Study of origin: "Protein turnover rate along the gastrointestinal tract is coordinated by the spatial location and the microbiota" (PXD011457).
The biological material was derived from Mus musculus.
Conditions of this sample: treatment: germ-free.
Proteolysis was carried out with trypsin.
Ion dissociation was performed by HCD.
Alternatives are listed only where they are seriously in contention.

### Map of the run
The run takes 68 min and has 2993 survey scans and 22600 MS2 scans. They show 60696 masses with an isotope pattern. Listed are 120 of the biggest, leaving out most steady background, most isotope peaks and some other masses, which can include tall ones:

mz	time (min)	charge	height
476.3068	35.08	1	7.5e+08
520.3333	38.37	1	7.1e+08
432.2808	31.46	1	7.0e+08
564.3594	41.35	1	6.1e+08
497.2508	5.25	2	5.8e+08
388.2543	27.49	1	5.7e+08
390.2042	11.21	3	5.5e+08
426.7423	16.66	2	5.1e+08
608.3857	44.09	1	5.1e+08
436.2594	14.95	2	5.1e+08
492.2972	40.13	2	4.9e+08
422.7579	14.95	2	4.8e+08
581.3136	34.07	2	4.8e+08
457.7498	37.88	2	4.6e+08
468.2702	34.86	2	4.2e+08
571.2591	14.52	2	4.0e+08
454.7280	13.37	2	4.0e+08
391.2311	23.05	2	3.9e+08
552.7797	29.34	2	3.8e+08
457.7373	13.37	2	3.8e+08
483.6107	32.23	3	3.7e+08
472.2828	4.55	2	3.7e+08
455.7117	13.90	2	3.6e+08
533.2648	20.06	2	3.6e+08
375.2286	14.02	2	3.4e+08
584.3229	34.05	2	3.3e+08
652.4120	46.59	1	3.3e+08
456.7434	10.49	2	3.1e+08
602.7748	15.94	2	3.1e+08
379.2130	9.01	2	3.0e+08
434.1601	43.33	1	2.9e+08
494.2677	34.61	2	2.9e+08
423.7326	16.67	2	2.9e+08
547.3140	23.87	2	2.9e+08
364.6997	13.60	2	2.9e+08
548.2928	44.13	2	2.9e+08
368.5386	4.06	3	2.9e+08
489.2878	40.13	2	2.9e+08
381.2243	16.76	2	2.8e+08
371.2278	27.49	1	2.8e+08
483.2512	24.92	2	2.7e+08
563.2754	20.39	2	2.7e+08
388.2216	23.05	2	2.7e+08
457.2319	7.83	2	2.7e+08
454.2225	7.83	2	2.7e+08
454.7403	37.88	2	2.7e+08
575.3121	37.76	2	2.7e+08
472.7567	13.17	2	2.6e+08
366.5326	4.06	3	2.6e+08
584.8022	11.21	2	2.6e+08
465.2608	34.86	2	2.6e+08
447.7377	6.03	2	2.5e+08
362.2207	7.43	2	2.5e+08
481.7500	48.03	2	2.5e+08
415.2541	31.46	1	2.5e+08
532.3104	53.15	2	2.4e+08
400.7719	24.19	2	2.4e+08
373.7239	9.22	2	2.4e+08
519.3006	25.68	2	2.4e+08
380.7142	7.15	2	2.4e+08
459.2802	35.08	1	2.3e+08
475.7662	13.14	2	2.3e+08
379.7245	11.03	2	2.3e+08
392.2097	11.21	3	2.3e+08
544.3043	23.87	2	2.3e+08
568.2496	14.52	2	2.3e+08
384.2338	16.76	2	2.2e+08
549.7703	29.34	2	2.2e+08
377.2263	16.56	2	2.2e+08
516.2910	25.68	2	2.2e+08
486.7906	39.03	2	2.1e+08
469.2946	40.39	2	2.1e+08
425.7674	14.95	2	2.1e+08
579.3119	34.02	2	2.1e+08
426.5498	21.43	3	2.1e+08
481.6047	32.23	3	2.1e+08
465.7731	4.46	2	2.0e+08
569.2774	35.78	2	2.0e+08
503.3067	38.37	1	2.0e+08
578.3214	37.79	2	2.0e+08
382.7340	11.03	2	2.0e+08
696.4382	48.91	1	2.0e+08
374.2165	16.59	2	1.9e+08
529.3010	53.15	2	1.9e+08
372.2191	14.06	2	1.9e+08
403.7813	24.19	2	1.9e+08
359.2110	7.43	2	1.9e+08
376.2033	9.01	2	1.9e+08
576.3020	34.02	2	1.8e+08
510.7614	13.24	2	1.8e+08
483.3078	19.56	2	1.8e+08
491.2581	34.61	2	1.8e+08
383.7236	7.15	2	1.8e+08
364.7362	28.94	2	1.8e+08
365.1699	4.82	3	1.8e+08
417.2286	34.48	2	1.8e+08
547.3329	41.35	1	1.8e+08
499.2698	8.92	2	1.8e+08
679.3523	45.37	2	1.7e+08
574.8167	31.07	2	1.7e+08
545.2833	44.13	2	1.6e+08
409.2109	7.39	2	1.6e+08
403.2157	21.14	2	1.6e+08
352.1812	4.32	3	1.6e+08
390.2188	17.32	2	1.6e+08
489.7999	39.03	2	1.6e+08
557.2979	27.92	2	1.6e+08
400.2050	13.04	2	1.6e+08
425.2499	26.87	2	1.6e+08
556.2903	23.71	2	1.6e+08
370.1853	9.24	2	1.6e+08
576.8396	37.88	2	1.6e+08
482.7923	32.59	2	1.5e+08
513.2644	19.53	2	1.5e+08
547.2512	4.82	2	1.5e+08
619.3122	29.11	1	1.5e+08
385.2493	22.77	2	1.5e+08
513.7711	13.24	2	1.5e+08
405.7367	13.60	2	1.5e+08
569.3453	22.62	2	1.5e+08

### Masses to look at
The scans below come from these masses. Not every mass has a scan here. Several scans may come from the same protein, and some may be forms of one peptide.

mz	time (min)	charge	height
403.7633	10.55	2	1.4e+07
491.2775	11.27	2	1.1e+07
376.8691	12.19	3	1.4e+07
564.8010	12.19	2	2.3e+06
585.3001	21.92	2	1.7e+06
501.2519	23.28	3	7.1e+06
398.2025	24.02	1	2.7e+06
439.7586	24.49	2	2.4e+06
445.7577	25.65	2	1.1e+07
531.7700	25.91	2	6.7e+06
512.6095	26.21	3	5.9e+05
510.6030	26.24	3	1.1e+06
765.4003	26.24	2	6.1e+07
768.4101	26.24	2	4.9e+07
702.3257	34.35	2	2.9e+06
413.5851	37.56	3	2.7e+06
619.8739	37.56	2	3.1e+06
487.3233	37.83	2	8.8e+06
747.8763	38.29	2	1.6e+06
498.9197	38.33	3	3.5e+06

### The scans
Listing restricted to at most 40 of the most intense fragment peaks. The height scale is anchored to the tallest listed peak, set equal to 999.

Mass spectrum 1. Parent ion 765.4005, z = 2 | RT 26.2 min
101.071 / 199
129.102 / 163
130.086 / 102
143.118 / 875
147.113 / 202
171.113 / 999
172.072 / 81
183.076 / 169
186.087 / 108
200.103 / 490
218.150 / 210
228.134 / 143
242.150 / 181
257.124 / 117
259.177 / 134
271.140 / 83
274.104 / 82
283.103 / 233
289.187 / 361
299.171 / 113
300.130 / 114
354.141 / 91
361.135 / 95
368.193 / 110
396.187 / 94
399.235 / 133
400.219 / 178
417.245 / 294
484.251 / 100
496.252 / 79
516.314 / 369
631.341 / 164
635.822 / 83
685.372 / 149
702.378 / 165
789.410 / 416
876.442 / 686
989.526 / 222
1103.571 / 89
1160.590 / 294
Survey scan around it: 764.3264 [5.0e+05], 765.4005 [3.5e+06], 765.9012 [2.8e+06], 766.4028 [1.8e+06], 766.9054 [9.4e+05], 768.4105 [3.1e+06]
Fragment ions: b2 171.113 | a2 143.118 | y9 876.442 | internal-AQ 200.103 | y8 789.410 | y5 516.314 | y3 289.187 | y4 417.245 | y12 1160.590 | y10 989.526 | y2 218.150 | y1 147.113 | imm Q 101.071 | b3 242.150 | y4-NH3 400.219 | y7 702.378 | y6 631.341 | y1-H2O 129.102 | internal-NL 228.134 | y4-H2O 399.235 | internal-AQG 257.124 | internal-QGN 300.130 | internal-VAQ 299.171 | internal-QG 186.087 | y1-NH3 130.086 | internal-SSAD 361.135 | y11 1103.571 | internal-QAA 271.140 | y13-H2O(2+) 635.822 | internal-SAD 274.104 | internal-GN 172.072
Call: AVAQGNLSSADVQAAK
Match probability: 99%
From: Cytochrome b-c1 complex subunit 2, mitochondrial (Uqcrc2, Q9DB77)

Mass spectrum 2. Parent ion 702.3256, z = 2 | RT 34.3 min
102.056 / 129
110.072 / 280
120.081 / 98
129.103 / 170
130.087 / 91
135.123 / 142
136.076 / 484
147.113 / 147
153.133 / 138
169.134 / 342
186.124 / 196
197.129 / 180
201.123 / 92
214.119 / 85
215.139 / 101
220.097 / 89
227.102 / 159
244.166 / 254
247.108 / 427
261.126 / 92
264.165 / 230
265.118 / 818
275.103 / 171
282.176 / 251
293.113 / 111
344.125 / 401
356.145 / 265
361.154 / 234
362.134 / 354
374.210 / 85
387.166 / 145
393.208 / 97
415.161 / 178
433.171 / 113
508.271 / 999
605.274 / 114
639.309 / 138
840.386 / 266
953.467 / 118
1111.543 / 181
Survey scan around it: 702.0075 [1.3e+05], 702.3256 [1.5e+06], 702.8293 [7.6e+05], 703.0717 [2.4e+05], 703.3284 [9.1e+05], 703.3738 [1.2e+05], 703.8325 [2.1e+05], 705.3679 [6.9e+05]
Fragment ions: y4 508.271 | a2 265.118 | imm Y 136.076 | b3-H2O 362.134 | y7 840.386 | internal-PEE 356.145 | y2 282.176 | y2-H2O 264.165 | y10 1111.543 | b2-H2O 275.103 | internal-PE 227.102 | y1-H2O 135.123 | y1 153.133 | y5 639.309 | a1 102.056 | y8 953.467 | b4-H2O 433.171 | b2 293.113 | y3-H2O 393.208 | internal-LS 201.123
Call: EYSALSNMPEEK[Label:13C(6)]
Match probability: 99%
From: Glutamyl aminopeptidase (Enpep, P16406)

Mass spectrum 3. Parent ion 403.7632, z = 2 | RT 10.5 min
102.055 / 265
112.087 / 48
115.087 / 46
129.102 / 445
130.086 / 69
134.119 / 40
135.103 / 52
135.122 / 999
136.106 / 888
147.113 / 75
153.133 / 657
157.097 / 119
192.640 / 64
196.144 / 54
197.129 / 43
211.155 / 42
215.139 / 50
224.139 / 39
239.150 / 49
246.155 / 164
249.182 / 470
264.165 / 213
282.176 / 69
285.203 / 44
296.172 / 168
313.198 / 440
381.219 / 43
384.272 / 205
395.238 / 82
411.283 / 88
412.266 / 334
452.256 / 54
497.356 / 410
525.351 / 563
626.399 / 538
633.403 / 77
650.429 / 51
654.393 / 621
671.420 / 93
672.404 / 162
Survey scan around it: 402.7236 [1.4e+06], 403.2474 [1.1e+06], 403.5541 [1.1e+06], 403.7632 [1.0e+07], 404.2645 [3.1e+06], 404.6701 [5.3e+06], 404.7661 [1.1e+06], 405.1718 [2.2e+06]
Fragment ions: y1-H2O 135.122 | y1-NH3 136.106 | y1 153.133 | b6 654.393 | a6 626.399 | imm E 102.055 | b2 264.165 | b2-H2O 246.155 | y6 672.404
Call: K[Label:13C(6)]EPPPVK[Label:13C(6)]
Match probability: 95%
From: EF-hand domain-containing protein 1 (Efhc1, Q9D9T8)

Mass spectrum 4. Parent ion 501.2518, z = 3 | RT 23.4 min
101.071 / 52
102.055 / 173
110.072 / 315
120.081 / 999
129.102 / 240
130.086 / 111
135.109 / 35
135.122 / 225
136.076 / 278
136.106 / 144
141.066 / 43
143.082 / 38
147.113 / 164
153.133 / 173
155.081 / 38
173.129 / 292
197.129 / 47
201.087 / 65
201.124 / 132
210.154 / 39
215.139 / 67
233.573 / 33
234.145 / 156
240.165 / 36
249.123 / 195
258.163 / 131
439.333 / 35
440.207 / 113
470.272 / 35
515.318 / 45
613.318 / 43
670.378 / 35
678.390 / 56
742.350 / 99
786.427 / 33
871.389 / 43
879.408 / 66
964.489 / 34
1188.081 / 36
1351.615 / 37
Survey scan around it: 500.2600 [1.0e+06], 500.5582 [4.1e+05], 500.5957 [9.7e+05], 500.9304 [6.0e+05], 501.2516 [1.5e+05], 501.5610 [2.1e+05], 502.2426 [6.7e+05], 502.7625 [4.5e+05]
Fragment ions: -
Call: unassigned

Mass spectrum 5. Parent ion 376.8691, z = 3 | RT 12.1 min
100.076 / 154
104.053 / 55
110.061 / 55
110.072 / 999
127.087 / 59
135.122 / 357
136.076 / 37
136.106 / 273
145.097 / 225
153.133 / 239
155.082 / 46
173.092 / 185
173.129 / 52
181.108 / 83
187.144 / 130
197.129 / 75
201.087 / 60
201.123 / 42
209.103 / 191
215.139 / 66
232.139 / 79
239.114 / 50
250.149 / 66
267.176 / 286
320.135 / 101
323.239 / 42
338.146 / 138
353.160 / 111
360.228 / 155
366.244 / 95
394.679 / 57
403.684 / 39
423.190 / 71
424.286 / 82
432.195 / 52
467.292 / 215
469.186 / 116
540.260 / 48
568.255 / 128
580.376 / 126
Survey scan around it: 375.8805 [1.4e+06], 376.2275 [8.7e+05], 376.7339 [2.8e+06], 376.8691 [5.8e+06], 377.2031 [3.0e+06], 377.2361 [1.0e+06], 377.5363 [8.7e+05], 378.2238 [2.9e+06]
Fragment ions: imm H 110.072 | y1-H2O 135.122 | y1-NH3 136.106 | y1 153.133 | b2 209.103 | internal-AE-CO 173.092 | b3 338.146 | b5 568.255 | b4 469.186 | b6(2+) 353.160 | b3-H2O 320.135 | a2 181.108 | y4 424.286 | b8-H2O(2+) 423.190 | internal-AE 201.087 | b7-H2O(2+) 394.679 | imm M 104.053 | b8(2+) 432.195 | internal-HT 239.114 | a5 540.260 | y3 323.239 | b7(2+) 403.684
Call: HAEMVHTGLK[Label:13C(6)]
Match probability: 99%
From: Adenylyl cyclase-associated protein 1 (Cap1, P40124)

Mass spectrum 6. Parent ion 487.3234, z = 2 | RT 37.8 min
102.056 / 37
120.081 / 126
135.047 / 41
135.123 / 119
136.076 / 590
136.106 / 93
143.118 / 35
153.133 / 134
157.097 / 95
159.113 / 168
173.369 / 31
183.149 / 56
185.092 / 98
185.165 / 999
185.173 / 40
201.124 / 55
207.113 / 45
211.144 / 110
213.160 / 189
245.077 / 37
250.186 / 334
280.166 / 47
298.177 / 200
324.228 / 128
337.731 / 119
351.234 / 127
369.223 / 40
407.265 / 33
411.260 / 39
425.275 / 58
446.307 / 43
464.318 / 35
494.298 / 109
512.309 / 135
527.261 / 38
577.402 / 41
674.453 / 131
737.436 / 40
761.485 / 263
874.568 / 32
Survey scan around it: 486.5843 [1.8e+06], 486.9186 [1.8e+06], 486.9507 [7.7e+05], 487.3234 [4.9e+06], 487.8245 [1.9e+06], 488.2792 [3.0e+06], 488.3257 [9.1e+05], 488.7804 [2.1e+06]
Fragment ions: a2 185.165 | y2 250.186 | y7 761.485 | internal-ISP 298.177 | b2 213.160 | y1 153.133 | y6 674.453 | internal-PLL 324.228 | y3 351.234 | y1-H2O 135.123 | y6(2+) 337.731 | internal-PL 211.144 | internal-SP 185.092 | internal-SP-CO 157.097 | y1-NH3 136.106 | internal-PLLT 425.275 | internal-PL-CO 183.149 | internal-IS 201.124 | internal-ISP-H2O 280.166 | y4-H2O 446.307 | y5 577.402 | internal-ISPL 411.260 | y4 464.318 | y8 874.568
Call: VISPLLTPK[Label:13C(6)]
Match probability: 99%
From: Epidermal growth factor receptor kinase substrate 8-like protein 3 (Eps8l3, Q91WL0)

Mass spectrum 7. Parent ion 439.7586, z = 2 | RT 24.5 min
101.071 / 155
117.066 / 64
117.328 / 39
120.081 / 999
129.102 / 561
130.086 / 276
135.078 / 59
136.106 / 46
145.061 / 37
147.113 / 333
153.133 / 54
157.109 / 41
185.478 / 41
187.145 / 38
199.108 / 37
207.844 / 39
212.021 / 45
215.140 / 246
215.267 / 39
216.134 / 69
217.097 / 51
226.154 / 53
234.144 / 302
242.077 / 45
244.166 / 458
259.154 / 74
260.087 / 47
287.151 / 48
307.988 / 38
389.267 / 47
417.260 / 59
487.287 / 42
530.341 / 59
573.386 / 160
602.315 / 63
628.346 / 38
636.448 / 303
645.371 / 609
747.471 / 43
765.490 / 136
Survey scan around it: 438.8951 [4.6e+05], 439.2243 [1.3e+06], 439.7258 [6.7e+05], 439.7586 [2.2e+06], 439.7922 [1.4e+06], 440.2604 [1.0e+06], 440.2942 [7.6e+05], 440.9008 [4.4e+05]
Fragment ions: imm F 120.081 | b5 645.371 | y1-H2O 129.102 | y1 147.113 | y2 234.144 | y1-NH3 130.086 | y2-H2O 216.134 | b3 417.260 | b4 530.341 | b2-NH3 287.151 | a3 389.267 | b5-NH3 628.346
Call: RFLLDSK
Match probability: 65%
Next best: something unlisted (prob. 35%)
From: Glutamyl aminopeptidase (Enpep, P16406), if the peptide is right

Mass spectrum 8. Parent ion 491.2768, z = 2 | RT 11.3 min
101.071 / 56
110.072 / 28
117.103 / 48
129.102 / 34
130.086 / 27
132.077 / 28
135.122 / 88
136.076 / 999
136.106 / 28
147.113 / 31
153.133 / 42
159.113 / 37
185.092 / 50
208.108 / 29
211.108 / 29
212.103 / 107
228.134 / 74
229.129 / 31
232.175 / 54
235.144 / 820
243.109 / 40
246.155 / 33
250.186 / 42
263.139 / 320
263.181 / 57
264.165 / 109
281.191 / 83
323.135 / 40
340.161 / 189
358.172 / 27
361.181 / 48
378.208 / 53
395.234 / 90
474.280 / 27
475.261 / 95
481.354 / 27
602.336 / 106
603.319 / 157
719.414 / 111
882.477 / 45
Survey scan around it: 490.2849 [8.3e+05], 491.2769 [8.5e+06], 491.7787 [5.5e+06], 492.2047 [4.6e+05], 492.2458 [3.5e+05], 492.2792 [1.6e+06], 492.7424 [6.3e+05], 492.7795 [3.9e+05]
Fragment ions: imm Y 136.076 | a2 235.144 | b2 263.139 | internal-QPN 340.161 | y5-NH3 603.319 | y6 719.414 | y2-NH3 264.165 | internal-PN 212.103 | y4-NH3 475.261 | y3 395.234 | y1-H2O 135.122 | y2 281.191 | internal-VQ 228.134 | y2-H2O 263.181 | imm Q 101.071 | y3-NH3 378.208 | y7 882.477 | y1 153.133 | internal-NQ 243.109 | y1-NH3 136.106 | y4-H2O 474.280
Call: VYVQPNQK[Label:13C(6)]
Match probability: 99%
From: Glutamyl aminopeptidase (Enpep, P16406)

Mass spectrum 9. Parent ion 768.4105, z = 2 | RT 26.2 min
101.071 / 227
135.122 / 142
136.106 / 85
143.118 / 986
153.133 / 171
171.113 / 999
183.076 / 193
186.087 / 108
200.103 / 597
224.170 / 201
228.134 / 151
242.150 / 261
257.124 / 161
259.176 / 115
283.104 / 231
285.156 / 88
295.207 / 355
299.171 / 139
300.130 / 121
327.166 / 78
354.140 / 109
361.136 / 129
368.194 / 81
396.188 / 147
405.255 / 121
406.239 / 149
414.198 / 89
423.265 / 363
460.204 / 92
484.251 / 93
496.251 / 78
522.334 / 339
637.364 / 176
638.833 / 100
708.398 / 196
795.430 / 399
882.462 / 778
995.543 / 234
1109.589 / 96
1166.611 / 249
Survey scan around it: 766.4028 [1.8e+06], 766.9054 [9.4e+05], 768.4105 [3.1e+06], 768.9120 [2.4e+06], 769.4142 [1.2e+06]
Relative to scan 1, this peptide measures about 6.02 Da heavier. Shared peaks include scan 1's b2 and b3. Moved by the same mass: scan 1's y1 to 153.133, y2 to 224.170, y3 to 295.207, y4 to 423.265, y5 to 522.334.
Fragment ions: b2 171.113 | a2 143.118 | y9 882.462 | internal-AQ 200.103 | y8 795.430 | y4 423.265 | y3 295.207 | y5 522.334 | b3 242.150 | y12 1166.611 | y10 995.543 | imm Q 101.071 | y2 224.170 | y7 708.398 | y6 637.364 | y1 153.133 | internal-AQG 257.124 | internal-NL 228.134 | y4-NH3 406.239 | y1-H2O 135.122 | internal-VAQ 299.171 | internal-SSAD 361.136 | y4-H2O 405.255 | internal-QGN 300.130 | internal-QG 186.087 | y13-H2O(2+) 638.833 | y11 1109.589 | internal-ADVQ 414.198 | internal-GNL 285.156 | y1-NH3 136.106
Call: AVAQGNLSSADVQAAK[Label:13C(6)]
Match probability: 99%
From: Cytochrome b-c1 complex subunit 2, mitochondrial (Uqcrc2, Q9DB77)

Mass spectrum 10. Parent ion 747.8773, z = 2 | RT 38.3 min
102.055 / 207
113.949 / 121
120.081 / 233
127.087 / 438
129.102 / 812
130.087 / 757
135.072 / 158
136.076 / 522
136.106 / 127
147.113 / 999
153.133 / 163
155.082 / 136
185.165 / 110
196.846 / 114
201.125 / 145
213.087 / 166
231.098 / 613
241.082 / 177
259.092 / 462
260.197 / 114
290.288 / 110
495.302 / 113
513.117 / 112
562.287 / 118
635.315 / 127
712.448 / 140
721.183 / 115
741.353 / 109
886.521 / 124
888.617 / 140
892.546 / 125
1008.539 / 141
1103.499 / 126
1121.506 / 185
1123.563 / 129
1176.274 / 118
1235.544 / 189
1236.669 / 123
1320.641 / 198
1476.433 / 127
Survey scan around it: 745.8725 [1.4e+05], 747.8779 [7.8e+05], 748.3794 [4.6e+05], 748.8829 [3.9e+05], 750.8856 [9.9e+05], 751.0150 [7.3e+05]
Fragment ions: y1 147.113 | y1-H2O 129.102 | y1-NH3 130.087 | a2 231.098 | imm Y 136.076 | b2 259.092 | a1 102.055 | b10 1235.544 | b9 1121.506 | b2-H2O 241.082 | y8 1008.539 | y9 1123.563 | b9-H2O 1103.499 | y10 1236.669 | y9(2+) 562.287 | y2 260.197
Call: EELDSYRLDNIK
Match probability: 99%
From: Epidermal growth factor receptor kinase substrate 8-like protein 3 (Eps8l3, Q91WL0)

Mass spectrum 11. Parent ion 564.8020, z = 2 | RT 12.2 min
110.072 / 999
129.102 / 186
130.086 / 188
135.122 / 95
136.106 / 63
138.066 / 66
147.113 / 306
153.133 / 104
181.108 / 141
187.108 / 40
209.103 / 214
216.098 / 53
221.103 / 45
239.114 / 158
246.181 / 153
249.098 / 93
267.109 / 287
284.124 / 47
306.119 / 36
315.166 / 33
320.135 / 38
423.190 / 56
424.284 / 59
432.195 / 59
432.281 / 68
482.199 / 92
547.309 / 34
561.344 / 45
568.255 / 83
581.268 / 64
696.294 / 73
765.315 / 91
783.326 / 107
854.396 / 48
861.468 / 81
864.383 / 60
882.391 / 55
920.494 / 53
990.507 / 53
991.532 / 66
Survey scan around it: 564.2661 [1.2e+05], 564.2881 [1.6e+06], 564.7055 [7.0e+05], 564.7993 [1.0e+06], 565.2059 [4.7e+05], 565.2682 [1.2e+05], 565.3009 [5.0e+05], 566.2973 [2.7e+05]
The same neutral mass as scan 5, in a different charge state and at about the same time. The peaks in common include scan 5's b2, b5, b8(2+), y1 and y4.
Fragment ions: imm H 110.072 | b2 209.103 | internal-HT 239.114 | a2 181.108 | y1 153.133 | y1-H2O 135.122 | b5 568.255 | y9 991.532 | y1-NH3 136.106 | b8(2+) 432.195 | y4 424.284 | b8-H2O(2+) 423.190 | y8 920.494 | y5 561.344 | internal-HT-H2O 221.103 | b3-H2O 320.135
Call: HAEMVHTGLK[Label:13C(6)]
Match probability: 99%
From: Adenylyl cyclase-associated protein 1 (Cap1, P40124)

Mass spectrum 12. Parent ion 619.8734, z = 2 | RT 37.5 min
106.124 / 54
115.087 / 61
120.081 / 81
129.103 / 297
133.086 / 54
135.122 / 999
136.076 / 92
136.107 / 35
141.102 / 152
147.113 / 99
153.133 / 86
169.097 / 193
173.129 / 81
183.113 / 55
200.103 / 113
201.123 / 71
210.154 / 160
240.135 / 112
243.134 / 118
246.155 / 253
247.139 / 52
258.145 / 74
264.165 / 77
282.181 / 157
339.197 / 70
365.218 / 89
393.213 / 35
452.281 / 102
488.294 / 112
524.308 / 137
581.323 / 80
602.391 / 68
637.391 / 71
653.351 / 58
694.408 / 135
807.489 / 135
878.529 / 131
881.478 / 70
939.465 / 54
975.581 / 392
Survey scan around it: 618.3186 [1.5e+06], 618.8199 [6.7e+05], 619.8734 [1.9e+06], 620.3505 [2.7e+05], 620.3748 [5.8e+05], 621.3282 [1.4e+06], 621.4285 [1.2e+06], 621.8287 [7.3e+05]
Fragment ions: y1-H2O 135.122 | y9 975.581 | b2-H2O 246.155 | y2 210.154 | internal-PAL 282.181 | internal-PALLE 524.308 | y6 694.408 | y7 807.489 | y8 878.529 | y9(2+) 488.294 | y4 452.281 | y1 153.133 | y5 581.323 | b2 264.165 | internal-PALLEL 637.391 | y3 339.197 | b2-NH3 247.139 | y1-NH3 136.107
Call: K[Label:13C(6)]EPALLELEGK[Label:13C(6)]
Match probability: 99%
From: Adenylyl cyclase-associated protein 1 (Cap1, P40124)

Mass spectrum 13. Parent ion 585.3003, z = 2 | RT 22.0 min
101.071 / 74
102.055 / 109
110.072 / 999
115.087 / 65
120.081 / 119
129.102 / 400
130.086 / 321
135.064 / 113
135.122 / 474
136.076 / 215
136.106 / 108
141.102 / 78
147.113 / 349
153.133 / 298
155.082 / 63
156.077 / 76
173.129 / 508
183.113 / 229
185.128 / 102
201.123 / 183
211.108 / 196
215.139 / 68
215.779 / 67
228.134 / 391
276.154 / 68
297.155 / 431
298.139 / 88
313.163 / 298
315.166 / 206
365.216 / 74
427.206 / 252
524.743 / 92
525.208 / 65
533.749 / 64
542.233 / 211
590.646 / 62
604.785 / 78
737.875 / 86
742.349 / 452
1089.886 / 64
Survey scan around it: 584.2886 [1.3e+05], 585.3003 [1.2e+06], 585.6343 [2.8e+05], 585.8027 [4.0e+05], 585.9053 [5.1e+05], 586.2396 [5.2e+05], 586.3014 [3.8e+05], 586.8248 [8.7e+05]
Fragment ions: y1-H2O 135.122 | y6 742.349 | b3-H2O 297.155 | b2 228.134 | y1 153.133 | y2 313.163 | y3 427.206 | y4 542.233 | b3 315.166 | b2-NH3 211.108 | y1-NH3 136.106 | b3-NH3 298.139 | y4-NH3 525.208
Call: INSITVDNC[Carbamidomethyl]K[Label:13C(6)]
Match probability: 99%
From: Adenylyl cyclase-associated protein 1 (Cap1, P40124)

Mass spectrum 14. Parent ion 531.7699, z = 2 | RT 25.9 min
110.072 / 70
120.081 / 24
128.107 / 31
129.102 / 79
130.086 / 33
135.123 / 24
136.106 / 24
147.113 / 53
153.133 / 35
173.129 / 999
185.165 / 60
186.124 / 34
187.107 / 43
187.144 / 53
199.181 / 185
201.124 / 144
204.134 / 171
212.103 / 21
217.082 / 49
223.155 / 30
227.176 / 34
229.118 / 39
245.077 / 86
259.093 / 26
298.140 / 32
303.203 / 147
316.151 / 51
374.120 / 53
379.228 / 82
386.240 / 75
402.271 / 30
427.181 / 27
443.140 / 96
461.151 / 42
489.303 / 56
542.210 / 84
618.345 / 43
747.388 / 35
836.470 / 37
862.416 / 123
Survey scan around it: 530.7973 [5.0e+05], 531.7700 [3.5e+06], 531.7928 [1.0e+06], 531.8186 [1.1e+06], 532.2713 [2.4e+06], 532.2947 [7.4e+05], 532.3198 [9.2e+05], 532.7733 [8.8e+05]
Fragment ions: a2 173.129 | y2 204.134 | y3 303.203 | b2 201.124 | y8 862.416 | internal-DE 245.077 | y1-H2O 129.102 | y5 489.303 | internal-DEE 374.120 | y1 147.113 | b3 316.151 | internal-ES 217.082 | y6 618.345 | y2-NH3 187.107 | internal-DEES 461.151 | internal-LD 229.118 | y7 747.388 | y2-H2O 186.124 | y1-NH3 130.086 | b3-H2O 298.140 | y4 402.271 | b4-H2O 427.181 | internal-EE 259.093
Call: SLDEESVVGK
Match probability: 99%
From: Phospholipid scramblase 1 (Plscr1, Q9JJ00)

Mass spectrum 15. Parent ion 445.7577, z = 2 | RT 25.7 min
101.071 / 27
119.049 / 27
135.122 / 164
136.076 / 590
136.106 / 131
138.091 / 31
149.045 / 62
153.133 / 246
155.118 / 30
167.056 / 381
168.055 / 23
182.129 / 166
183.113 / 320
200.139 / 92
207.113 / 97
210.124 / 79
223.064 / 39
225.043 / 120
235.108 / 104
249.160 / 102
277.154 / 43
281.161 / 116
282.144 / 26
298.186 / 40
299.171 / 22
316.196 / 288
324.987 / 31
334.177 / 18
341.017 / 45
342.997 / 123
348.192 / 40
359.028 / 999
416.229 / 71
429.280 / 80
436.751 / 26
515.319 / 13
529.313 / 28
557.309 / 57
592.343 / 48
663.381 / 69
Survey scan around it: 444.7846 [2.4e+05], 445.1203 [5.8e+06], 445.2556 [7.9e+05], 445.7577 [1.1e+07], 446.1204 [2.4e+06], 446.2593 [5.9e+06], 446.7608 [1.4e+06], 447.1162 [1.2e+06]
Fragment ions: imm Y 136.076 | y2 316.196 | y1 153.133 | y1-H2O 135.122 | y1-NH3 136.106 | b3-H2O 281.161 | a2 200.139 | y3 429.280 | b2-H2O 210.124 | y5 663.381 | b5-H2O 557.309 | y4 592.343 | y2-H2O 298.186 | internal-AYI 348.192 | a1 101.071 | b3-NH3 282.144 | p-H2O(2+) 436.751 | b3 299.171 | internal-VAY 334.177
Call: QVAYIYK[Label:13C(6)]
Match probability: 99%
From: Adenylyl cyclase-associated protein 1 (Cap1, P40124)

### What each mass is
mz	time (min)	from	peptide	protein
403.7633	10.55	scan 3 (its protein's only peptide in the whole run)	K[Label:13C(6)]EPPPVK[Label:13C(6)]	Efhc1 (rests on one peptide)
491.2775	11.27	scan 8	VYVQPNQK[Label:13C(6)]	Enpep
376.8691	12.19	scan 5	HAEMVHTGLK[Label:13C(6)]	Cap1
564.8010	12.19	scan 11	HAEMVHTGLK[Label:13C(6)]	Cap1
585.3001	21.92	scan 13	INSITVDNC[Carbamidomethyl]K[Label:13C(6)]	Cap1
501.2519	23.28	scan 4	unknown	-
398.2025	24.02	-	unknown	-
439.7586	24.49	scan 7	RFLLDSK (uncertain)	Enpep, if the peptide is right
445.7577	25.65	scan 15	QVAYIYK[Label:13C(6)]	Cap1
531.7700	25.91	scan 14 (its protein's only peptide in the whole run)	SLDEESVVGK	Plscr1 (rests on one peptide)
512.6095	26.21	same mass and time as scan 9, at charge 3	AVAQGNLSSADVQAAK[Label:13C(6)]	Uqcrc2
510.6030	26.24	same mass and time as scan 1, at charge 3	AVAQGNLSSADVQAAK	Uqcrc2
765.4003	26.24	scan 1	AVAQGNLSSADVQAAK	Uqcrc2
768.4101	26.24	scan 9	AVAQGNLSSADVQAAK[Label:13C(6)]	Uqcrc2
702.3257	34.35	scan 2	EYSALSNMPEEK[Label:13C(6)]	Enpep
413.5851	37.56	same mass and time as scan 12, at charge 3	K[Label:13C(6)]EPALLELEGK[Label:13C(6)]	Cap1
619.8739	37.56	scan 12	K[Label:13C(6)]EPALLELEGK[Label:13C(6)]	Cap1
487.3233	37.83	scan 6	VISPLLTPK[Label:13C(6)]	Eps8l3
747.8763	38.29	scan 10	EELDSYRLDNIK	Eps8l3
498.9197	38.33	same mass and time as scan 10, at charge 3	EELDSYRLDNIK	Eps8l3

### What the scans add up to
- Scans 2 and 8: 2 peptides of Glutamyl aminopeptidase (Enpep, P16406). These scans cover residues 244-255 and 301-308 of its 945 residues. Scan 7 may belong here too.
- Scans 5, 11, 12, 13 and 15: 4 peptides of Adenylyl cyclase-associated protein 1 (Cap1, P40124). These scans cover residues 71-80, 316-326, 348-354 and 366-375 of its 474 residues.
- Scans 6 and 10: 2 peptides of Epidermal growth factor receptor kinase substrate 8-like protein 3 (Eps8l3, Q91WL0). These scans cover residues 86-97 and 346-354 of its 600 residues.